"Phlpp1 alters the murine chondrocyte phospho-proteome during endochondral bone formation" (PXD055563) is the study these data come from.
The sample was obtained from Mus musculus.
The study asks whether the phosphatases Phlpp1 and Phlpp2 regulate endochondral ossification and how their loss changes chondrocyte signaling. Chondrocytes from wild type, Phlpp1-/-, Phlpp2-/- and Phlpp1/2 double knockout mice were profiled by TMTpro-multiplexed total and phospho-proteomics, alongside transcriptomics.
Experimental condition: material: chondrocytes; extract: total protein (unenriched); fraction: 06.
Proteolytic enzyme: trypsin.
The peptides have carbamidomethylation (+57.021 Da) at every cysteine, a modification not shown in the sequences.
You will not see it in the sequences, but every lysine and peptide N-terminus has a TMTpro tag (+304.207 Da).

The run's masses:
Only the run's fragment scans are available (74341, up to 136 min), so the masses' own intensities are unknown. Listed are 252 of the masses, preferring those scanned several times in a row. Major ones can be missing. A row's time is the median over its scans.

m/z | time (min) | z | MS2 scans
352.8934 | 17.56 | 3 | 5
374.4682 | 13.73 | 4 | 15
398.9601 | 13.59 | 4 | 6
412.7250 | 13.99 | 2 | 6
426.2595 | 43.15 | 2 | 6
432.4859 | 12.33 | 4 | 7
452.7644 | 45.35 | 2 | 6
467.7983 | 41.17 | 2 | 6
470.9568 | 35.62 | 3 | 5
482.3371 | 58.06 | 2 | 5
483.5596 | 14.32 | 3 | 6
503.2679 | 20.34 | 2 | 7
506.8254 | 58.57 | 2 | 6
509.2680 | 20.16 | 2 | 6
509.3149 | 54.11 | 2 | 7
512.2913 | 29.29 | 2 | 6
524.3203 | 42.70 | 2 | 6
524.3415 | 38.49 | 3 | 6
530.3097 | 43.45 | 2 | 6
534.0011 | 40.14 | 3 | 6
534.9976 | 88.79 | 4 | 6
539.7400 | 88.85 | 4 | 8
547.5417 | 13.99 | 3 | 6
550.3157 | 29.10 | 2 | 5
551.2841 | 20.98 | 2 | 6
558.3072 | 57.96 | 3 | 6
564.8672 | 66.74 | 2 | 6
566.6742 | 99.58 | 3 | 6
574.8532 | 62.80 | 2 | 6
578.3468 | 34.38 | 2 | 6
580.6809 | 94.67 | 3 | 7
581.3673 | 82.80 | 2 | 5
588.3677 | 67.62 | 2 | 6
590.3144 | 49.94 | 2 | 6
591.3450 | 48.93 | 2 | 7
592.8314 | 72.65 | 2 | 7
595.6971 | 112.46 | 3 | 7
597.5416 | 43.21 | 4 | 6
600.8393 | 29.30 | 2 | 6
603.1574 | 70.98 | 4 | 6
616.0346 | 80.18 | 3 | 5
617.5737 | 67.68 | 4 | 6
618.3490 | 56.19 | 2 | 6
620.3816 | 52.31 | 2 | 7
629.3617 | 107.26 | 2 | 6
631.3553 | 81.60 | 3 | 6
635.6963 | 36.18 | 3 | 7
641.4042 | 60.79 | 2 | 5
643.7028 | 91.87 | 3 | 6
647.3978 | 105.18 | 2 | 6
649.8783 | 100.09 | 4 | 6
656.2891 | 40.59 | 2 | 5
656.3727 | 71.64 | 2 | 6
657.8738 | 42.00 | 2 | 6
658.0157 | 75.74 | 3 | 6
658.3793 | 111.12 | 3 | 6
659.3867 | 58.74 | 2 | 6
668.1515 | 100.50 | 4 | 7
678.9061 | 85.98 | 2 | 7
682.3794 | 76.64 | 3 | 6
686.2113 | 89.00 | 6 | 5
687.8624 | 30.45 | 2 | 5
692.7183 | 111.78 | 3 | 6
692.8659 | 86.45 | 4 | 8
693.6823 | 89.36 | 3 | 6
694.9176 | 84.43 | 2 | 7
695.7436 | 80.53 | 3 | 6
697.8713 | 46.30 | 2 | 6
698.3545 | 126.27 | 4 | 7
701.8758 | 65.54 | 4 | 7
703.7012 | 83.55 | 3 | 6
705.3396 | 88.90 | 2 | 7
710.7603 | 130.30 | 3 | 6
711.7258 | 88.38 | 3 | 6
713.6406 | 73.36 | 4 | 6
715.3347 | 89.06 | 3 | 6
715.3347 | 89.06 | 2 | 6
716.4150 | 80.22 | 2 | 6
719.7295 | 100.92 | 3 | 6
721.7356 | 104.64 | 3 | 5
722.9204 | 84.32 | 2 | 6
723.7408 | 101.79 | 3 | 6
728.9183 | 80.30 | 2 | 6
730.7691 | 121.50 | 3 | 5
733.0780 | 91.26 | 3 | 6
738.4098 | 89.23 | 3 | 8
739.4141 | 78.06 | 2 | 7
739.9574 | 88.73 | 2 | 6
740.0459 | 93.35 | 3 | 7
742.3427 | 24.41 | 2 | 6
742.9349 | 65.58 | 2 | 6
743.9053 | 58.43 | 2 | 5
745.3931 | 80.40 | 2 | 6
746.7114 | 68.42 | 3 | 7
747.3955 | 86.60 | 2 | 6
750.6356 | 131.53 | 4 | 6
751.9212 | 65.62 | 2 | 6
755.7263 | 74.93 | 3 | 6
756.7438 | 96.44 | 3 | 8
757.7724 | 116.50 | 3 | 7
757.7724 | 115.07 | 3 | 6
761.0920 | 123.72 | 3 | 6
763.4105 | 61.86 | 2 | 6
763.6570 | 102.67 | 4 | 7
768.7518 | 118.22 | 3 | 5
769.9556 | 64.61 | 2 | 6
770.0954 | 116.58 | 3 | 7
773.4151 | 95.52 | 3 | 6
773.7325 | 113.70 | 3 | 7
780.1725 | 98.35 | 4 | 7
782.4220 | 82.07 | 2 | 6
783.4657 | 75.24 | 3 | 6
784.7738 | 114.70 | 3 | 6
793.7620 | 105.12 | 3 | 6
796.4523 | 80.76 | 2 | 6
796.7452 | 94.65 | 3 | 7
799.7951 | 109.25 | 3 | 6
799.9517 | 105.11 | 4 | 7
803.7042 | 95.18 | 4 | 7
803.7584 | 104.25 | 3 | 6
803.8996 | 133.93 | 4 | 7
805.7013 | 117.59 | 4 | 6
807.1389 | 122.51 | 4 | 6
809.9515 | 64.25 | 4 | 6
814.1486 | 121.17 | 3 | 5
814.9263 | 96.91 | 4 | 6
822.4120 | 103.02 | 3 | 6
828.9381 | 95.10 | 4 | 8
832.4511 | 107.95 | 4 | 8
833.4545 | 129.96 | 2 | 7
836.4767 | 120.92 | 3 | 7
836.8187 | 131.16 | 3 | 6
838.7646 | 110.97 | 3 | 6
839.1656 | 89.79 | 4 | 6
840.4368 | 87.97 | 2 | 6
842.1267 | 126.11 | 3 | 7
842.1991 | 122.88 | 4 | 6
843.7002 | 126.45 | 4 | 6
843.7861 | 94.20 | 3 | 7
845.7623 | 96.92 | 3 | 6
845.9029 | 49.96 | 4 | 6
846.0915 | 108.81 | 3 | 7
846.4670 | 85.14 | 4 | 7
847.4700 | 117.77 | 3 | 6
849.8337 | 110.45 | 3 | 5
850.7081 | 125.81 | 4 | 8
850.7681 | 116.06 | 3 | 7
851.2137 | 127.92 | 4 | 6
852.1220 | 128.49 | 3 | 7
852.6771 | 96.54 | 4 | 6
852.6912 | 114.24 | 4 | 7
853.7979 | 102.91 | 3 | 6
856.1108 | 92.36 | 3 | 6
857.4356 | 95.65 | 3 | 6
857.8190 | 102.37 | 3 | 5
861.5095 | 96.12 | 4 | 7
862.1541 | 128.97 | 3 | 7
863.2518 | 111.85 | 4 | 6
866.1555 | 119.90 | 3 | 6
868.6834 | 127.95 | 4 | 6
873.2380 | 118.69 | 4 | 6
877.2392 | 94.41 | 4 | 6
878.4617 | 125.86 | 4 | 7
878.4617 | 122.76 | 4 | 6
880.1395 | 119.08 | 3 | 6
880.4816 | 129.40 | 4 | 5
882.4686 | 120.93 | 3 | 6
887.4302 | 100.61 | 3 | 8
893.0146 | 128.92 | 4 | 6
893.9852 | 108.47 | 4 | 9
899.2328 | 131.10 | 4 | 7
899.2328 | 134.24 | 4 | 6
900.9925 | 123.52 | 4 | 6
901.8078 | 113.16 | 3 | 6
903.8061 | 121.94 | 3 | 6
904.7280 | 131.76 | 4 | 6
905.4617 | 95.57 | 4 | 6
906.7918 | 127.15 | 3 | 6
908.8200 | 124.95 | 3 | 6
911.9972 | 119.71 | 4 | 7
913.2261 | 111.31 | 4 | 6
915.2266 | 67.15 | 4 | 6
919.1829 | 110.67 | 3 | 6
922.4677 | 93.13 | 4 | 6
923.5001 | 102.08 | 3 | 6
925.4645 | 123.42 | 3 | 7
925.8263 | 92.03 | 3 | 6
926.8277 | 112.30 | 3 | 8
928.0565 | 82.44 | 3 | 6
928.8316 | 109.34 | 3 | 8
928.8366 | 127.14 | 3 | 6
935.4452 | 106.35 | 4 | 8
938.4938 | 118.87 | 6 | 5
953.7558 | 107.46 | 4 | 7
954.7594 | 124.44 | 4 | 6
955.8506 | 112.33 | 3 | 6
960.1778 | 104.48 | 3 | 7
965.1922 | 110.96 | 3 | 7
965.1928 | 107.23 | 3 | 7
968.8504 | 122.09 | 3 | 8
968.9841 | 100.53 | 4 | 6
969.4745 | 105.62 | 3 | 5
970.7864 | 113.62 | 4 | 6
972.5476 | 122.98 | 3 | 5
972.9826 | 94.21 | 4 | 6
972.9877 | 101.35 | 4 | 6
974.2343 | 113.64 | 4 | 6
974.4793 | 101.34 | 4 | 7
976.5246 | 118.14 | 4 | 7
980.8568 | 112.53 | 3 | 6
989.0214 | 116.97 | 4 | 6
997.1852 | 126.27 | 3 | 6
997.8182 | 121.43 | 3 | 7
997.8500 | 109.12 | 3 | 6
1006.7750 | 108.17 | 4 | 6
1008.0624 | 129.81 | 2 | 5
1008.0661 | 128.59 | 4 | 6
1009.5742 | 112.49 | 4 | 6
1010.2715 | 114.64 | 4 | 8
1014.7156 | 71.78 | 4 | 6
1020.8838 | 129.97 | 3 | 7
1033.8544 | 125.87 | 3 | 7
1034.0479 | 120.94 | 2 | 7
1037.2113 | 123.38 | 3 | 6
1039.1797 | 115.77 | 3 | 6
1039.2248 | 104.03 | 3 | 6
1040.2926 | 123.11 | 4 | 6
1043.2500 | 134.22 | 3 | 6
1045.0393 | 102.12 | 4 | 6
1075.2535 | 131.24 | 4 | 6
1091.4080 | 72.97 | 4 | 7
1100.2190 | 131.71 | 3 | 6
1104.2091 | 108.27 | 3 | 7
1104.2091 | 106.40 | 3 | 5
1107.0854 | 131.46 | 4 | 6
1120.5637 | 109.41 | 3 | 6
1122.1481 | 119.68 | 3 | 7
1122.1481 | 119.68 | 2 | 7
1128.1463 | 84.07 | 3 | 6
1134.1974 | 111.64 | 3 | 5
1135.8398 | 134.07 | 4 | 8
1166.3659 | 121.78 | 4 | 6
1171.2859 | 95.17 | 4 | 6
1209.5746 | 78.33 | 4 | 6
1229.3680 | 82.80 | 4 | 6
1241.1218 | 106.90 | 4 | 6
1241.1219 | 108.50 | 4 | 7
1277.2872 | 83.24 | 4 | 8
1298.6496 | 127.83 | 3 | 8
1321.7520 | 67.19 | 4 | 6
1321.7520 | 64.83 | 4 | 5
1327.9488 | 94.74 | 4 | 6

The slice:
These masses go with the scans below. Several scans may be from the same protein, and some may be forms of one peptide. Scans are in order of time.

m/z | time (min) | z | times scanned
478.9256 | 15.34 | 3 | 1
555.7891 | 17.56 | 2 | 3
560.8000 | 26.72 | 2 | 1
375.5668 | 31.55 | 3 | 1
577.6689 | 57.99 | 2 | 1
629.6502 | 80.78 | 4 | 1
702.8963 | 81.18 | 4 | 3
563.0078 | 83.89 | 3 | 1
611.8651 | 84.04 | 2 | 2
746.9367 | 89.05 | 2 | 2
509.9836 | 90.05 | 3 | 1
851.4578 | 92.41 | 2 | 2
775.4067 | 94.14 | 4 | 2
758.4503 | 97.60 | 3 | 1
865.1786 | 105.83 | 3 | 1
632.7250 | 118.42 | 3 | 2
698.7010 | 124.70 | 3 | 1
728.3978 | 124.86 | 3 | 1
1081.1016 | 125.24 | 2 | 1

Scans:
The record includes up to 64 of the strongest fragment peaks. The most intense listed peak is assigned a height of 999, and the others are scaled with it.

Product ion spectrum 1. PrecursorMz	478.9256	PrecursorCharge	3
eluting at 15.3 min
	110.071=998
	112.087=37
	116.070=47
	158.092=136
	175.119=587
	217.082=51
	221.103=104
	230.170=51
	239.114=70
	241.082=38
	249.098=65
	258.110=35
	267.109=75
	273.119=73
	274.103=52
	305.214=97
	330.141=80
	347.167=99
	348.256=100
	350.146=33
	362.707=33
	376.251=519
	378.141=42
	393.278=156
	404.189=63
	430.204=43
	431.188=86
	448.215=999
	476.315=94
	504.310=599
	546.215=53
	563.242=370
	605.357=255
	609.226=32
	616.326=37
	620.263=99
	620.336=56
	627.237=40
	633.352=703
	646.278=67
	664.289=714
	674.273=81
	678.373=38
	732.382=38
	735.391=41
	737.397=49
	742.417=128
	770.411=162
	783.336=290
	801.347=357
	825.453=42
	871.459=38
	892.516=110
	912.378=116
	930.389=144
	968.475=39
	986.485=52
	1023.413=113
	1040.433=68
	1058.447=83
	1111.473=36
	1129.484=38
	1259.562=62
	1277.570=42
Top candidate: unidentified
Several fragments fit a peptide of similar m/z: AQEHTDTGDR, charge 3, m/z 478.57; its peaks: y1 = 175.119, y3 = 347.167, y4 = 448.215, b2 = 504.310, y5 = 563.242, b3 = 633.352, y6 = 664.289, b4 = 770.411, y7 = 801.347, b5 = 871.459, y8 = 930.389, b6 = 986.485, y9 = 1058.447

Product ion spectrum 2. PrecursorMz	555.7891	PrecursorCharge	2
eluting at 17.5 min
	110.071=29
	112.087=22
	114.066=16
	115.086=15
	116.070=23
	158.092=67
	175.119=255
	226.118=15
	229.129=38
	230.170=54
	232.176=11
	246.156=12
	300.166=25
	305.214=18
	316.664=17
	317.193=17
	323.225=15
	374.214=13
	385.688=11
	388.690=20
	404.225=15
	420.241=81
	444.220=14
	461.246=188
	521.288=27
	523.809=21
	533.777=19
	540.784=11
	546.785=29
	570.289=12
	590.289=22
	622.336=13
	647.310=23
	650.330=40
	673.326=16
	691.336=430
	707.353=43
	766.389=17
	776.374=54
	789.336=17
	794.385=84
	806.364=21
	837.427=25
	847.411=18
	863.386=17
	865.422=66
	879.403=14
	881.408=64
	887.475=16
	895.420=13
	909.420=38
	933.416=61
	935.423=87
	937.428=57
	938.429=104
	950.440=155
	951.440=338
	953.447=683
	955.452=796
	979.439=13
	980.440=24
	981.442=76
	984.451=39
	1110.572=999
Top candidate: DTEGSAAR (firm)
From: Integrator complex subunit 4 (Ints4, Q8CIM8)
Fragment assignments: y1 = 175.119, y2 = 246.156, y3 = 317.193, y4 = 404.225, y5 = 461.246, y6 = 590.289, y7 = 691.336, b1 = 420.241, b2 = 521.288, b3 = 650.330, b4 = 707.353, b5 = 794.385, b6 = 865.422, y1-NH3 = 158.092, y2-NH3 = 229.129, y3-NH3 = 300.166, y5-NH3 = 444.220, y7-H2O = 673.326, b5-H2O = 776.374, b6-H2O = 847.411, a3 = 622.336, a5 = 766.389, a6 = 837.427, precursor-H2O 2+ = 546.785, precursor = 1110.572, Imm-R-NH3 = 112.087, tag ion = 305.214

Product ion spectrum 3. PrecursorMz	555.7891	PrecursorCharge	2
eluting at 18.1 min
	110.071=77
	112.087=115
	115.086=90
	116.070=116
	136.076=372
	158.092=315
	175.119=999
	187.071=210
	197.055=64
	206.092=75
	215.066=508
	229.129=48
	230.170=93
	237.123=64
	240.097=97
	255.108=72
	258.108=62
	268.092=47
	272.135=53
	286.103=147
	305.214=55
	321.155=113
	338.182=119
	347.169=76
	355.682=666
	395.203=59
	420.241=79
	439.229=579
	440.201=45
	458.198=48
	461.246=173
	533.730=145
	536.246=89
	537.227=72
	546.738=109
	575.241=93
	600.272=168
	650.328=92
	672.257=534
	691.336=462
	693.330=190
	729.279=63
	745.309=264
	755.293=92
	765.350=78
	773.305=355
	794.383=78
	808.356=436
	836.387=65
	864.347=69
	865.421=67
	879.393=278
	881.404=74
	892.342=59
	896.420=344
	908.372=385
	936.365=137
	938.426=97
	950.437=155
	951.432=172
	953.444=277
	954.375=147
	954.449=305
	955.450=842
Same precursor as scan 2. Shared peaks include that scan's b1, b3, b5, b6, y1, y5 and y7.
Top candidate: DTEGSAAR (firm)
From: Integrator complex subunit 4 (Ints4, Q8CIM8)
Fragment assignments: y1 = 175.119, y5 = 461.246, y7 = 691.336, b1 = 420.241, b3 = 650.328, b5 = 794.383, b6 = 865.421, y1-NH3 = 158.092, y2-NH3 = 229.129, Imm-R-NH3 = 112.087, tag ion = 305.214

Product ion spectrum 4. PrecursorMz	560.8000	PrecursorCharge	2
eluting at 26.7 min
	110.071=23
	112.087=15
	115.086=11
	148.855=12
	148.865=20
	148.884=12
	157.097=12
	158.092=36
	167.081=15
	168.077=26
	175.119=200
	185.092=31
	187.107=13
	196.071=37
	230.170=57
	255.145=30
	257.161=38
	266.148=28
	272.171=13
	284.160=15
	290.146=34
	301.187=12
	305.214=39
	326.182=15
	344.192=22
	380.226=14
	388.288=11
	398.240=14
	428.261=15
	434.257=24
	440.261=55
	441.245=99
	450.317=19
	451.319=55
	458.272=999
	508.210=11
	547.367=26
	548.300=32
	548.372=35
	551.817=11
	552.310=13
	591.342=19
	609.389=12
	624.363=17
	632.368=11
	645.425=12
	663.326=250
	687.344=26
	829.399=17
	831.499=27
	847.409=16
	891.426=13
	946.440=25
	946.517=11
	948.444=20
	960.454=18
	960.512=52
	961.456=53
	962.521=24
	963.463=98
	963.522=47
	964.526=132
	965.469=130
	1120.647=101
Top candidate: ENDPSVR (good)
From: Integrator complex subunit 4 (Ints4, Q8CIM8)
Fragment assignments: y1 = 175.119, y4 = 458.272, y6 = 687.344, b1 = 434.257, b2 = 548.300, b3 = 663.326, b5 = 847.409, y1-NH3 = 158.092, y2-NH3 = 257.161, y3-NH3 = 344.192, y4-H2O = 440.261, y4-NH3 = 441.245, b5-H2O = 829.399, int. PS-CO = 157.097, int. PS-H2O = 167.081, int. PS = 185.092, int. SV = 187.107, int. PSV-H2O = 266.148, int. PSV = 284.160, Imm-R-NH3 = 112.087, tag ion = 305.214

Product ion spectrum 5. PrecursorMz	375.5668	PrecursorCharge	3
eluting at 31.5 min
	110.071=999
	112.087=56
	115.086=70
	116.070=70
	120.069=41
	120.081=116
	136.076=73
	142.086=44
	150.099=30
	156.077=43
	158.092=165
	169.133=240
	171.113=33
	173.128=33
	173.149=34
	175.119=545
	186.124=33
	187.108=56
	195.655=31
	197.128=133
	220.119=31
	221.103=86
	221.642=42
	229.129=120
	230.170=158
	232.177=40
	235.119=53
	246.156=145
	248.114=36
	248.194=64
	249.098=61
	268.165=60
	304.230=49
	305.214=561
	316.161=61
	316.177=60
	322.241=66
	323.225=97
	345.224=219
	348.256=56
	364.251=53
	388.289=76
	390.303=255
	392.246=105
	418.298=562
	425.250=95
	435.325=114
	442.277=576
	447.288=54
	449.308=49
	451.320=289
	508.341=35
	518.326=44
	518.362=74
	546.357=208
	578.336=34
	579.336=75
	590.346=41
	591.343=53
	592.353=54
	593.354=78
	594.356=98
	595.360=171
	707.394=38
Top candidate: LQHPVAR (firm)
From: Transforming acidic coiled-coil-containing protein 2 (Tacc2, Q9JJG0)
Fragment assignments: y1 = 175.119, y2 = 246.156, y3 = 345.224, y4 = 442.277, y4 2+ = 221.642, y5 = 579.336, y6 = 707.394, b1 = 418.298, b2 = 546.357, y1-NH3 = 158.092, y2-NH3 = 229.129, y4-NH3 = 425.250, a1 = 390.303, a2 = 518.362, int. PV-CO = 169.133, int. VA = 171.113, int. PV = 197.128, int. HP = 235.119, int. PVA = 268.165, Imm-H = 110.071, Imm-R-NH3 = 112.087, tag ion = 305.214

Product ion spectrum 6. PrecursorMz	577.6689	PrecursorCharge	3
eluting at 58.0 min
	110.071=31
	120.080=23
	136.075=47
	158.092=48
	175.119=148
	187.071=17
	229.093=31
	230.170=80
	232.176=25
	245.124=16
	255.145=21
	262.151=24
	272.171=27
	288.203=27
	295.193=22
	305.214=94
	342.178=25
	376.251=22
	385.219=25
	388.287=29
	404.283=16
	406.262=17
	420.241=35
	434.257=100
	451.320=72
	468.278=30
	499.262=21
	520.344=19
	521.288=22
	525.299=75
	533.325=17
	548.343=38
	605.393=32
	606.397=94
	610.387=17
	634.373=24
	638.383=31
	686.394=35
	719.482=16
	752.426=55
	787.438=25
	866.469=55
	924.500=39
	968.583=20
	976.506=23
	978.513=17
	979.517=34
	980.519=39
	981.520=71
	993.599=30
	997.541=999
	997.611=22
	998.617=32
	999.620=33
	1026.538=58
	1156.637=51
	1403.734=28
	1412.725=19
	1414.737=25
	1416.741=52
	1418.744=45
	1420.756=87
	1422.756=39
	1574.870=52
Top candidate: DLTETYKPR (good)
From: Nuclear receptor corepressor 2 (Ncor2, Q9WU42)
Fragment assignments: y1 = 175.119, y2 = 272.171, y5 = 968.583, b1 = 420.241, b2 = 533.325, b3 = 634.373, y1-NH3 = 158.092, y2-NH3 = 255.145, Imm-Y = 136.075, tag ion = 305.214

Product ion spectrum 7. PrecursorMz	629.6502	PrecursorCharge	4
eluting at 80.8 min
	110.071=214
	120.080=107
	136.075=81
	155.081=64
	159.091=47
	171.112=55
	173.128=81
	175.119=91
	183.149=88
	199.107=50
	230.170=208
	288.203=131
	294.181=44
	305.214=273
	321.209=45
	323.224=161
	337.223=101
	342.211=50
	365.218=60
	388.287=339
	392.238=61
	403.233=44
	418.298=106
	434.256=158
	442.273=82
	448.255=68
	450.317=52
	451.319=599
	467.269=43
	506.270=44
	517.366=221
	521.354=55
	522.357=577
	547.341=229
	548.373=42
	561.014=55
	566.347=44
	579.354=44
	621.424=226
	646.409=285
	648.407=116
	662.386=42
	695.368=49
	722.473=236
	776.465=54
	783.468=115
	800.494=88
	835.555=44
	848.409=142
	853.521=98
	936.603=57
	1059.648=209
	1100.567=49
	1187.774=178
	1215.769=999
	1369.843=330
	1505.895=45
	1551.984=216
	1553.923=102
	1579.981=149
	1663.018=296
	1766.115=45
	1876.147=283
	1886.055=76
Top candidate: EIVHKPGPITLTVAK (firm)
From: Segment polarity protein dishevelled homolog DVL-3 (Dvl3, Q61062)
Fragment assignments: y1 = 451.319, y2 = 522.357, y3 = 621.424, y4 = 722.473, y5 = 835.555, y6 = 936.603, b1 = 434.256, b2 = 547.341, b3 = 646.409, b4 = 783.468, b4 2+ = 392.238, b5 = 1215.769, b7 = 1369.843, b9 = 1579.981, b10 3+ = 561.014, b6-NH3 2+ = 648.407, b10-H2O = 1663.018, a5 = 1187.774, a9 = 1551.984, int. PG = 155.081, int. VA = 171.112, int. PGPI = 365.218, Imm-H = 110.071, tag ion = 305.214

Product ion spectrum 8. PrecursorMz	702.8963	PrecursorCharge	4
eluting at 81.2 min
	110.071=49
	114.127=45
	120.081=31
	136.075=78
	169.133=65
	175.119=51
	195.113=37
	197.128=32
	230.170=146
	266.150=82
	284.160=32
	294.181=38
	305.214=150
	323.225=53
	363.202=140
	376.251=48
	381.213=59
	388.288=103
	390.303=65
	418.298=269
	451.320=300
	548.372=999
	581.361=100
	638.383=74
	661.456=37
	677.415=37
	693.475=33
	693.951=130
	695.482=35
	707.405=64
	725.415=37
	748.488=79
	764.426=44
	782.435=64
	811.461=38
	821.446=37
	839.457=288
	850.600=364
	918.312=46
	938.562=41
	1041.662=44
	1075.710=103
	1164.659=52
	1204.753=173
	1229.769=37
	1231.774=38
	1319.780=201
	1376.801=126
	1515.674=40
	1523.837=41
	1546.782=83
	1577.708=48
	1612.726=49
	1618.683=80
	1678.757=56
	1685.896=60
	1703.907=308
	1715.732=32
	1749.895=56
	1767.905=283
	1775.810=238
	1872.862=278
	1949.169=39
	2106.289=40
Top candidate: LKPQEN(+0.98)GM(+15.99)EDPPVSLPK (firm)
From: Nucleolar protein 56 (Nop56, Q9D6Z1)
Fragment assignments: y1 = 451.320, y2 = 548.372, y3 = 661.456, y4 = 748.488, y7 = 1041.662, b1 = 418.298, b2 = 850.600, b4 = 1075.710, b5 = 1204.753, b6 = 1319.780, b7 = 1376.801, b8 = 1523.837, b10 = 1767.905, b10-CH4SO = 1703.907, b10-H2O = 1749.895, a1 = 390.303, int. PV-CO = 169.133, int. PP = 195.113, int. PV = 197.128, int. PVS-H2O = 266.150, int. PVS = 284.160, int. PPV = 294.181, int. PPVS = 381.213, tag ion = 305.214

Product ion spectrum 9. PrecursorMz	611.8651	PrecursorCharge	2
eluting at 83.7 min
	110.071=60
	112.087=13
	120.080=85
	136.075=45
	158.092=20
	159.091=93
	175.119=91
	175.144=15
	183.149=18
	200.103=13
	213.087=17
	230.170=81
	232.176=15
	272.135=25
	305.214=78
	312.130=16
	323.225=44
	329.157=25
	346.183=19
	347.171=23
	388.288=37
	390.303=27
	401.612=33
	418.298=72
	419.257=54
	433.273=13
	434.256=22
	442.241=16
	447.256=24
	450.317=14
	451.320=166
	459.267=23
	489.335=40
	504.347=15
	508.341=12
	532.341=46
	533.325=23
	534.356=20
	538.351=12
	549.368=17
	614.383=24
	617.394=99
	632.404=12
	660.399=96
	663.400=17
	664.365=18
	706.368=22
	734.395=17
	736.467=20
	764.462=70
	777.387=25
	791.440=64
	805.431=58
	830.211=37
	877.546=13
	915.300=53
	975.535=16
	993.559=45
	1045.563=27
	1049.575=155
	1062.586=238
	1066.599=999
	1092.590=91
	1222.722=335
Top candidate: LAQFIGNR (firm)
From: Nucleolar protein 56 (Nop56, Q9D6Z1)
Fragment assignments: y1 = 175.119, y3 = 346.183, y4 = 459.267, y6 = 734.395, y7 = 805.431, b1 = 418.298, b2 = 489.335, b3 = 617.394, b4 = 764.462, b5 = 877.546, y1-NH3 = 158.092, y2-NH3 = 272.135, y3-NH3 = 329.157, y4-NH3 = 442.241, a1 = 390.303, a4 = 736.467, precursor = 1222.722, Imm-R-NH3 = 112.087, Imm-F = 120.080, tag ion = 305.214

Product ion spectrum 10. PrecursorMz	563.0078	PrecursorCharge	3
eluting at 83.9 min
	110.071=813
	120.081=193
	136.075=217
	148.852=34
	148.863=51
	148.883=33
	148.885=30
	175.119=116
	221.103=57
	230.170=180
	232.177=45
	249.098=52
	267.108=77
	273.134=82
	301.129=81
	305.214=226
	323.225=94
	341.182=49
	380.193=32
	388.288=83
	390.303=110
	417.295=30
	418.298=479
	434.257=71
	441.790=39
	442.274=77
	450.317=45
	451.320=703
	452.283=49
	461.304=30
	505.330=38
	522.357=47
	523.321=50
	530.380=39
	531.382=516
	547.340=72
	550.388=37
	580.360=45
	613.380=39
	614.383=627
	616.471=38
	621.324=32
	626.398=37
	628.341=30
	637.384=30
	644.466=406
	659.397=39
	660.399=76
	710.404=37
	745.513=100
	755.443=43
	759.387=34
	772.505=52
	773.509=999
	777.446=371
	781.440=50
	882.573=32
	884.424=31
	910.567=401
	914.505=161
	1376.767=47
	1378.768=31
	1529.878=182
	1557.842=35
Top candidate: ILLEHYYK (firm)
From: Integrator complex subunit 4 (Ints4, Q8CIM8)
Fragment assignments: y1 = 451.320, y2 = 614.383, y3 = 777.446, y4 = 914.505, b1 = 418.298, b2 = 531.382, b3 = 644.466, b4 = 773.509, b5 = 910.567, a1 = 390.303, a3 = 616.471, a4 = 745.513, a5 = 882.573, int. EH-H2O = 249.098, int. EH = 267.108, int. HY-CO = 273.134, int. HY = 301.129, int. LEH = 380.193, Imm-H = 110.071, Imm-Y = 136.075, tag ion = 305.214

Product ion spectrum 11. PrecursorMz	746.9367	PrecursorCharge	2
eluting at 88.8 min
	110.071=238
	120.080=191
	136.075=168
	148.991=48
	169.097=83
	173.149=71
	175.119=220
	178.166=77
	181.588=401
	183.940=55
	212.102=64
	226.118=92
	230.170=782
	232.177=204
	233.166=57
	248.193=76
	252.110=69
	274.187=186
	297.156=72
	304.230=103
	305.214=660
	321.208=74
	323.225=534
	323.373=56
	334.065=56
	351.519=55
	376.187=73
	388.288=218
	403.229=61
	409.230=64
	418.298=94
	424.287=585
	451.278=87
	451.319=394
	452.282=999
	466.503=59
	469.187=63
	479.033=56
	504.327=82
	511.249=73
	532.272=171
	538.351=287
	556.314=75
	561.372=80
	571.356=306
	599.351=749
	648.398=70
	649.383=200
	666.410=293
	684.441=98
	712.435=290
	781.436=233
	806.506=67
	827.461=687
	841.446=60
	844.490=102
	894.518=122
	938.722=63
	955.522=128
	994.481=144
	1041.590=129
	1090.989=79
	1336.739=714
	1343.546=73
Top candidate: FFIDQSK (firm)
From: Heat shock protein 75 kDa, mitochondrial (Trap1, Q9CQN1)
Fragment assignments: y1 = 451.319, y2 = 538.351, y3 = 666.410, y4 = 781.436, y5 = 894.518, y6 = 1041.590, b1 = 452.282, b2 = 599.351, b3 = 712.435, b4 = 827.461, b5 = 955.522, y3-H2O = 648.398, y3-NH3 = 649.383, a1 = 424.287, a2 = 571.356, a3 = 684.441, int. FID = 376.187, Imm-F = 120.080, tag ion = 305.214

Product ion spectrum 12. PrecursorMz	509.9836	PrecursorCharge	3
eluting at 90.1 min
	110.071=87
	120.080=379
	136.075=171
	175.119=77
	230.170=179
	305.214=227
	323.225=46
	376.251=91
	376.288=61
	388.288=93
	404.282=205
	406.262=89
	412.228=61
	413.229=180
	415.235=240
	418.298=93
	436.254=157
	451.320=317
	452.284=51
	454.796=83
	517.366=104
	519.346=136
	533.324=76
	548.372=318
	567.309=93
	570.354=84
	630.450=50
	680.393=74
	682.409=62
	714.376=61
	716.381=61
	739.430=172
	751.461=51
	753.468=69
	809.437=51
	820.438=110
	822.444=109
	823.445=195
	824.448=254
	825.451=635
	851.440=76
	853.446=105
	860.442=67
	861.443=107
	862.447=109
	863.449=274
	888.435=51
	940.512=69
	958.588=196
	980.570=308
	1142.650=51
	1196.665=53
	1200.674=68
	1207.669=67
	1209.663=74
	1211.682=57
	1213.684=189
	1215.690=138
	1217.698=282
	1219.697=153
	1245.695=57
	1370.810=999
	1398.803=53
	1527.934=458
Top candidate: VLLGVGDPK + a sodium ion in place of a proton (+21.982 Da) (site open) (good)
From: Nucleolar protein 56 (Nop56, Q9D6Z1)
Fragment assignments: y1 = 451.320, y2 = 548.372, b1 = 404.282, b2 = 517.366, b3 = 630.450, b7 = 980.570, y5-NH3 = 824.448, a1 = 376.288, precursor = 1527.934, tag ion = 305.214

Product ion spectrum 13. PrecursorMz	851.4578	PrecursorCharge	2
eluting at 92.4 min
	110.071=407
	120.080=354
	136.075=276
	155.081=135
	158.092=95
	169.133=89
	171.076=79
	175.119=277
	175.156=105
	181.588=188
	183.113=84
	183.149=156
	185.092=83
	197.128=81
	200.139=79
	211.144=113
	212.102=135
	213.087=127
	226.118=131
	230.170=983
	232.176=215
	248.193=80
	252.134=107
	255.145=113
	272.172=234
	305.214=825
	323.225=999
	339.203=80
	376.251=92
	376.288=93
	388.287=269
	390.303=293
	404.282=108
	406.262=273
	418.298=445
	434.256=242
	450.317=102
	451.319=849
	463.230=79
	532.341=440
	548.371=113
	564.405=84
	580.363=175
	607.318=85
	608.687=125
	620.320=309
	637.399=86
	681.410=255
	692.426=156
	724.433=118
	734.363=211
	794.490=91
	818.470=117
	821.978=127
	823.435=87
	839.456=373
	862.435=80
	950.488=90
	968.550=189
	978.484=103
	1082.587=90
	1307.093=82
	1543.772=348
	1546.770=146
Top candidate: EADNPFSWK (firm)
From: Solute carrier family 12 member 7 (Slc12a7, Q9WVL3)
Fragment assignments: y1 = 451.319, y2 = 637.399, y3 = 724.433, y5 = 968.550, y6 = 1082.587, b1 = 434.256, b3 = 620.320, b4 = 734.363, b6 = 978.484, a1 = 406.262, a6 = 950.488, Imm-F = 120.080, tag ion = 305.214

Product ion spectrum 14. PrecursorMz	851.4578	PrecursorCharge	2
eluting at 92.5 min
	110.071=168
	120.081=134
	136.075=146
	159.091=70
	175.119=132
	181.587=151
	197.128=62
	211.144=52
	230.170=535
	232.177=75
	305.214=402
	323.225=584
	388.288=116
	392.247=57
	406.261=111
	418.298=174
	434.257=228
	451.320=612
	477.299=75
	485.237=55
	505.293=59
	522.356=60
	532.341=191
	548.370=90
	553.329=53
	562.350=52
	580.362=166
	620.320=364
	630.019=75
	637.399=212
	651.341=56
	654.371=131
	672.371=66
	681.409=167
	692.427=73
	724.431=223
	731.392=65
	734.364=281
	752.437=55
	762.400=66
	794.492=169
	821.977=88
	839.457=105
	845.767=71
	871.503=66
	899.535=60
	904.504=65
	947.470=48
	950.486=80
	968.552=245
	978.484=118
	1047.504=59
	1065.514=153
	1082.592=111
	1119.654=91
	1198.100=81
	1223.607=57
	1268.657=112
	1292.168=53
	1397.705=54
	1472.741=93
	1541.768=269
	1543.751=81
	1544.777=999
Same precursor as scan 13 and at about the same time. Recurring here: scan 13's b3, b4, b6, y1, y2, y3, y5 and y6.
Top candidate: EADNPFSWK (firm)
From: Solute carrier family 12 member 7 (Slc12a7, Q9WVL3)
Fragment assignments: y1 = 451.320, y2 = 637.399, y3 = 724.431, y4 = 871.503, y5 = 968.552, y6 = 1082.592, y8 = 1268.657, b1 = 434.257, b2 = 505.293, b3 = 620.320, b4 = 734.364, b6 = 978.484, b7 = 1065.514, b7-H2O = 1047.504, a1 = 406.261, a2 = 477.299, a6 = 950.486, Imm-F = 120.081, Imm-W = 159.091, tag ion = 305.214

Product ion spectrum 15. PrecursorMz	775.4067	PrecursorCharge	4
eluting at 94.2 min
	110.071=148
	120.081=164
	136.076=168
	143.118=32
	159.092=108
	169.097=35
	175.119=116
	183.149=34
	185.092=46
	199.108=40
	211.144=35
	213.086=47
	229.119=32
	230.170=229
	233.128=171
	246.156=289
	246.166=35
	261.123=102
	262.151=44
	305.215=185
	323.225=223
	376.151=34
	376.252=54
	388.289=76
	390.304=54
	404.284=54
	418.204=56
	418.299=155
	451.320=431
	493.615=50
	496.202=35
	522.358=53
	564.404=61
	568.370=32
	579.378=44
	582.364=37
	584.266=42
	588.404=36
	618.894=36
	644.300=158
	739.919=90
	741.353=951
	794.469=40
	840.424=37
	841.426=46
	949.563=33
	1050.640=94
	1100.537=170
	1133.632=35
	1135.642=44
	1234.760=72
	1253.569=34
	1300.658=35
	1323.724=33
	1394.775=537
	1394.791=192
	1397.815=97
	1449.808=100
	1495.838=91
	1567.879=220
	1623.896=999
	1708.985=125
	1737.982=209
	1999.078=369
Top candidate: LERPIHLACTAGIFDPYVPPEGDAR (firm)
From: Large ribosomal subunit protein mL45 (Mrpl45, Q9D0Q7)
Fragment assignments: y1 = 175.119, y2 = 246.156, y4 = 418.204, y6 = 644.300, y7 = 741.353, y8 = 840.424, y10 = 1100.537, b1 = 418.299, b6 = 1050.640, b7 2+ = 582.364, b8 = 1234.760, b9 = 1394.791, b10 = 1495.838, b12 = 1623.896, b15 = 1999.078, a1 = 390.304, int. PI-CO = 183.149, int. DP-CO = 185.092, int. PI = 211.144, int. DP = 213.086, int. PY-CO = 233.128, int. PY = 261.123, int. DPY = 376.151, int. PPEGD = 496.202, Imm-H = 110.071, Imm-F = 120.081, Imm-Y = 136.076, tag ion = 305.215

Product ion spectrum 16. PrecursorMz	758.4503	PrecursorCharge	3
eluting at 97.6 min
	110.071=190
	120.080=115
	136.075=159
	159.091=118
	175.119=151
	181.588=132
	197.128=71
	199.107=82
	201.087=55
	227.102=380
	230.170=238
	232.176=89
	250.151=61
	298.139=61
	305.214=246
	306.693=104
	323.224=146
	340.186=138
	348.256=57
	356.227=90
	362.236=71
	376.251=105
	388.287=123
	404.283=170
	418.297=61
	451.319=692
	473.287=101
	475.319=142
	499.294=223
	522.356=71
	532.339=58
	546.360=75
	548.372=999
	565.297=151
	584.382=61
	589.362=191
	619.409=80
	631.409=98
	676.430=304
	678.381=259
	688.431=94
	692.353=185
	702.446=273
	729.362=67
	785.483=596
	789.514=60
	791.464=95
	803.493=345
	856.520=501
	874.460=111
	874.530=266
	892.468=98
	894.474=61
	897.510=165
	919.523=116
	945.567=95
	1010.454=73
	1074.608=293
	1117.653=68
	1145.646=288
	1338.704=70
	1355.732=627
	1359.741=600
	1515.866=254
Top candidate: VAGGLTAAEAPEIIGAPK (firm)
From: Armadillo repeat-containing X-linked protein 2 (Armcx2, Q6A058)
Fragment assignments: y1 = 451.319, y2 = 548.372, y3 = 619.409, y4 = 676.430, y5 = 789.514, b1 = 404.283, b2 = 475.319, b3 = 532.339, b4 = 589.362, b5 = 702.446, b6 = 803.493, b7 = 874.530, b8 = 945.567, b9 = 1074.608, b10 = 1145.646, b6-H2O = 785.483, b7-H2O = 856.520, a10 = 1117.653, int. PE-CO = 199.107, int. AE = 201.087, int. PE = 227.102, int. EAP = 298.139, int. PEI = 340.186, tag ion = 305.214

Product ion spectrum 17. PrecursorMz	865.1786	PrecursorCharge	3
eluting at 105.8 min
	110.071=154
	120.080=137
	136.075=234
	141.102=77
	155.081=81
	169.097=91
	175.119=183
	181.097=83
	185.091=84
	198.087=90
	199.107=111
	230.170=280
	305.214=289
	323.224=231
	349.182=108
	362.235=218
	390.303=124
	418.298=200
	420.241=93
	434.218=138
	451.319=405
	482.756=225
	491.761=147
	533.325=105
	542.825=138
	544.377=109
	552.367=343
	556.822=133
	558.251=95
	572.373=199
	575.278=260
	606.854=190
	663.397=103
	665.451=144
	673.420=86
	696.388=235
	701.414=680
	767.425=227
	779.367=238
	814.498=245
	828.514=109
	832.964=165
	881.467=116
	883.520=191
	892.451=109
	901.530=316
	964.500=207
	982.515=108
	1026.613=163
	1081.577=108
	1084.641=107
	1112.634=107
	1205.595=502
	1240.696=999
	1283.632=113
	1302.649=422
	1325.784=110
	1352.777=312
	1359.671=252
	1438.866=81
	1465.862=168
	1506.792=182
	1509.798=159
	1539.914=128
Top candidate: RQPESPLQLLTPTYITK (good)
From: Sentrin-specific protease 8 (Senp8, Q9D2Z4)
Fragment assignments: y1 = 451.319, y2 = 552.367, y3 = 665.451, y4 = 828.514, y6 = 1026.613, b7 = 1112.634, b7 2+ = 556.822, b8 = 1240.696, a7 = 1084.641, Imm-Y = 136.075, tag ion = 305.214
Likely co-fragmented peptide: GPLELSPAYGPPGSALGFPESSR, charge 3, m/z 864.12; its peaks: y1 = 175.119, y3 = 349.182, b3 = 572.373, y5 = 575.278, b4 = 701.414, y7 = 779.367, b5 = 814.498, y8 = 892.451, b6 = 901.530

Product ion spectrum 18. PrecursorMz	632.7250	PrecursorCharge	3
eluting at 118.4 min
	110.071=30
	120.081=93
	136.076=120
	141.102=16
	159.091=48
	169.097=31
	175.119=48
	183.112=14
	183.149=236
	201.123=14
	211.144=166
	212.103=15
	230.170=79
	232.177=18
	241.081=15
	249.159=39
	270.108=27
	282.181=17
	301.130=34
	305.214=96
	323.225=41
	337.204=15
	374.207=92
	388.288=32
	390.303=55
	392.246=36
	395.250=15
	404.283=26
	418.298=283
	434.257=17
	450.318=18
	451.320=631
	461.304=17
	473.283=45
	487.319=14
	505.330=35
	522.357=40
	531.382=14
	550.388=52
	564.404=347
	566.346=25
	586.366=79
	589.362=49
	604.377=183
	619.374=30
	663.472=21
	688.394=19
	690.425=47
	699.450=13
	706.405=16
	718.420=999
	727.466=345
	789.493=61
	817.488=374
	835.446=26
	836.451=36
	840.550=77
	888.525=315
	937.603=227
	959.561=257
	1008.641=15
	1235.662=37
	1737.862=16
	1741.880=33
Top candidate: LWNVAAPLYLK (firm)
From: Integrator complex subunit 4 (Ints4, Q8CIM8)
Fragment assignments: y1 = 451.320, y2 = 564.404, y3 = 727.466, y4 = 840.550, y5 = 937.603, y6 = 1008.641, b1 = 418.298, b2 = 604.377, b3 = 718.420, b4 = 817.488, b5 = 888.525, b6 = 959.561, b2-H2O = 586.366, a1 = 390.303, a3 = 690.425, a4 = 789.493, int. AP-CO = 141.102, int. AP = 169.097, int. PL-CO = 183.149, int. PL = 211.144, int. APL = 282.181, int. WN = 301.130, int. PLY = 374.207, Imm-Y = 136.076, Imm-W = 159.091, tag ion = 305.214
Likely co-fragmented peptide: SLNSEMDNILANLR, charge 3, m/z 632.01; its peaks: y1 = 175.119, y4 = 473.283, b2 = 505.330, b3 = 619.374, y6 = 699.450, b4 = 706.405, b5 = 835.446

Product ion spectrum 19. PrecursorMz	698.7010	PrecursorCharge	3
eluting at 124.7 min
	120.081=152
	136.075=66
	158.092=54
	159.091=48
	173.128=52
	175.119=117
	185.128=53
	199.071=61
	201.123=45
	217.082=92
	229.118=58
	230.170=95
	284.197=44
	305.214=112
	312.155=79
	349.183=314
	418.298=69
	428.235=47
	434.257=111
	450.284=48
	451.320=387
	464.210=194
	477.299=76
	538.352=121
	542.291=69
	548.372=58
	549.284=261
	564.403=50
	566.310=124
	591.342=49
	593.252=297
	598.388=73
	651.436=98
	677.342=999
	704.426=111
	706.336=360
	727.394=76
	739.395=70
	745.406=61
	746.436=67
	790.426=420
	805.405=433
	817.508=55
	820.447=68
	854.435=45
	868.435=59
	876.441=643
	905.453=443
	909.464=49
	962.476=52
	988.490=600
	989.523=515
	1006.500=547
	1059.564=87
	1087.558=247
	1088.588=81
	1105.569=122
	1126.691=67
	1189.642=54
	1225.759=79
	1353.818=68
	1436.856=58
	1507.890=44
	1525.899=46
Top candidate: EDQLDTVLAVLEDSSR (firm)
From: Integrator complex subunit 4 (Ints4, Q8CIM8)
Fragment assignments: y1 = 175.119, y3 = 349.183, y4 = 464.210, y5 = 593.252, y6 = 706.336, y7 = 805.405, y8 = 876.441, y9 = 989.523, y10 = 1088.588, y11 = 1189.642, b1 = 434.257, b2 = 549.284, b3 = 677.342, b4 = 790.426, b5 = 905.453, b6 = 1006.500, b7 = 1105.569, y1-NH3 = 158.092, b6-H2O = 988.490, b7-H2O = 1087.558, int. TV-CO = 173.128, int. LA = 185.128, int. DT-H2O = 199.071, int. TV = 201.123, int. DT = 217.082, int. LD = 229.118, int. VLA = 284.197, tag ion = 305.214

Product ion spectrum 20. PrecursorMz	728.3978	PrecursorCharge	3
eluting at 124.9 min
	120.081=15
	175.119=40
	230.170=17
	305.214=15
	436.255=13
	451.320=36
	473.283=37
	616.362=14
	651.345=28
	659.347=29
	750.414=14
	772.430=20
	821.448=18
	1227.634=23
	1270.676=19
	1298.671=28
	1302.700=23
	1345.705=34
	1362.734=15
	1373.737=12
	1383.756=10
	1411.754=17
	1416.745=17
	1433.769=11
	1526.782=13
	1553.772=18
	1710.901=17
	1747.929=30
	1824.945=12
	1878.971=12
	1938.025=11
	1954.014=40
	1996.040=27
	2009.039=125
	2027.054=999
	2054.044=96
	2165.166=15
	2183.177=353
Top candidate: not identified

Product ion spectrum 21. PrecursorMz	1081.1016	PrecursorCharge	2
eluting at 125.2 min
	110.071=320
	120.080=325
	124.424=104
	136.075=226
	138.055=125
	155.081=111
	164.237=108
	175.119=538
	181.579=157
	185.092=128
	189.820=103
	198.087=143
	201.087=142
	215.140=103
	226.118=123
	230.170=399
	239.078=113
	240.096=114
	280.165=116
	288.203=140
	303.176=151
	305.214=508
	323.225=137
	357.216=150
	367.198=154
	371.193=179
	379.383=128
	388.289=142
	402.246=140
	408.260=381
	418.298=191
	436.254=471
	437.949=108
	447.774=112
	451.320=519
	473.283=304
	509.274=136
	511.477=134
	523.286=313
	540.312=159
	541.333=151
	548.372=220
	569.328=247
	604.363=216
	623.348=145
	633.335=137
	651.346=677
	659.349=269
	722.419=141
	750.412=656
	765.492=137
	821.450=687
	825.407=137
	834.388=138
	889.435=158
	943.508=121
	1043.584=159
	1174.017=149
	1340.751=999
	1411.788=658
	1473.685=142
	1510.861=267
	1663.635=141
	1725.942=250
Top candidate: MSQVAPSLSALIGEAVGAR (firm)
From: Nucleolar protein 56 (Nop56, Q9D6Z1)
Fragment assignments: y1 = 175.119, y3 = 303.176, y4 = 402.246, y5 = 473.283, y7 = 659.349, y11 = 1043.584, y14 = 1340.751, y15 = 1411.788, y16 = 1510.861, y18 = 1725.942, b1 = 436.254, b2 = 523.286, b3 = 651.346, b4 = 750.412, b5 = 821.450, b3-H2O = 633.335, a1 = 408.260, a3 = 623.348, a4 = 722.419, int. PS = 185.092, int. EA = 201.087, int. IGEA = 371.193, int. PSLSAL = 569.328, tag ion = 305.214

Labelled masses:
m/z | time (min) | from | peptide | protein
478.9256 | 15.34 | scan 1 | unknown | -
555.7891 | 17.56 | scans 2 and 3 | DTEGSAAR | Ints4
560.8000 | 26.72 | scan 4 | ENDPSVR | Ints4
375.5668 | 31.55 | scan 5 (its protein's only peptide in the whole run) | LQHPVAR | Tacc2 (rests on one peptide)
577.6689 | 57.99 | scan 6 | DLTETYKPR | Ncor2
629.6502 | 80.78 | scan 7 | EIVHKPGPITLTVAK | Dvl3
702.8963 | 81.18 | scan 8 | LKPQEN(+0.98)GM(+15.99)EDPPVSLPK | Nop56
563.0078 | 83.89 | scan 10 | ILLEHYYK | Ints4
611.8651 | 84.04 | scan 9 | LAQFIGNR | Nop56
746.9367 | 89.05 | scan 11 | FFIDQSK | Trap1
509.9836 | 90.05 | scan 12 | VLLGVGDPK + a sodium ion in place of a proton (+21.982 Da) (site open) | Nop56
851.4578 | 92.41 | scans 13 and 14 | EADNPFSWK | Slc12a7
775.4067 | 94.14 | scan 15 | LERPIHLACTAGIFDPYVPPEGDAR | Mrpl45
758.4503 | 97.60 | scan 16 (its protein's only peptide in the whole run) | VAGGLTAAEAPEIIGAPK | Armcx2 (rests on one peptide)
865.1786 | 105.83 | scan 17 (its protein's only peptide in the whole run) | RQPESPLQLLTPTYITK | Senp8 (rests on one peptide)
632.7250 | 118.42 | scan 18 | LWNVAAPLYLK | Ints4
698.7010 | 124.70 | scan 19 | EDQLDTVLAVLEDSSR | Ints4
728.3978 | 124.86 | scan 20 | unknown | -
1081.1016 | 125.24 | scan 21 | MSQVAPSLSALIGEAVGAR | Nop56

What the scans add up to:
- Scans 2, 3, 4, 10, 18 and 19: 5 peptides of Integrator complex subunit 4 (Ints4, Q8CIM8). These scans cover residues 76-90, 188-195, 447-462 and 679-689 of its 964 residues.
- Scans 8, 9, 12 and 21: 4 peptides of Nucleolar protein 56 (Nop56, Q9D6Z1). These scans cover residues 91-99, 213-220, 289-307 and 484-500 of its 580 residues.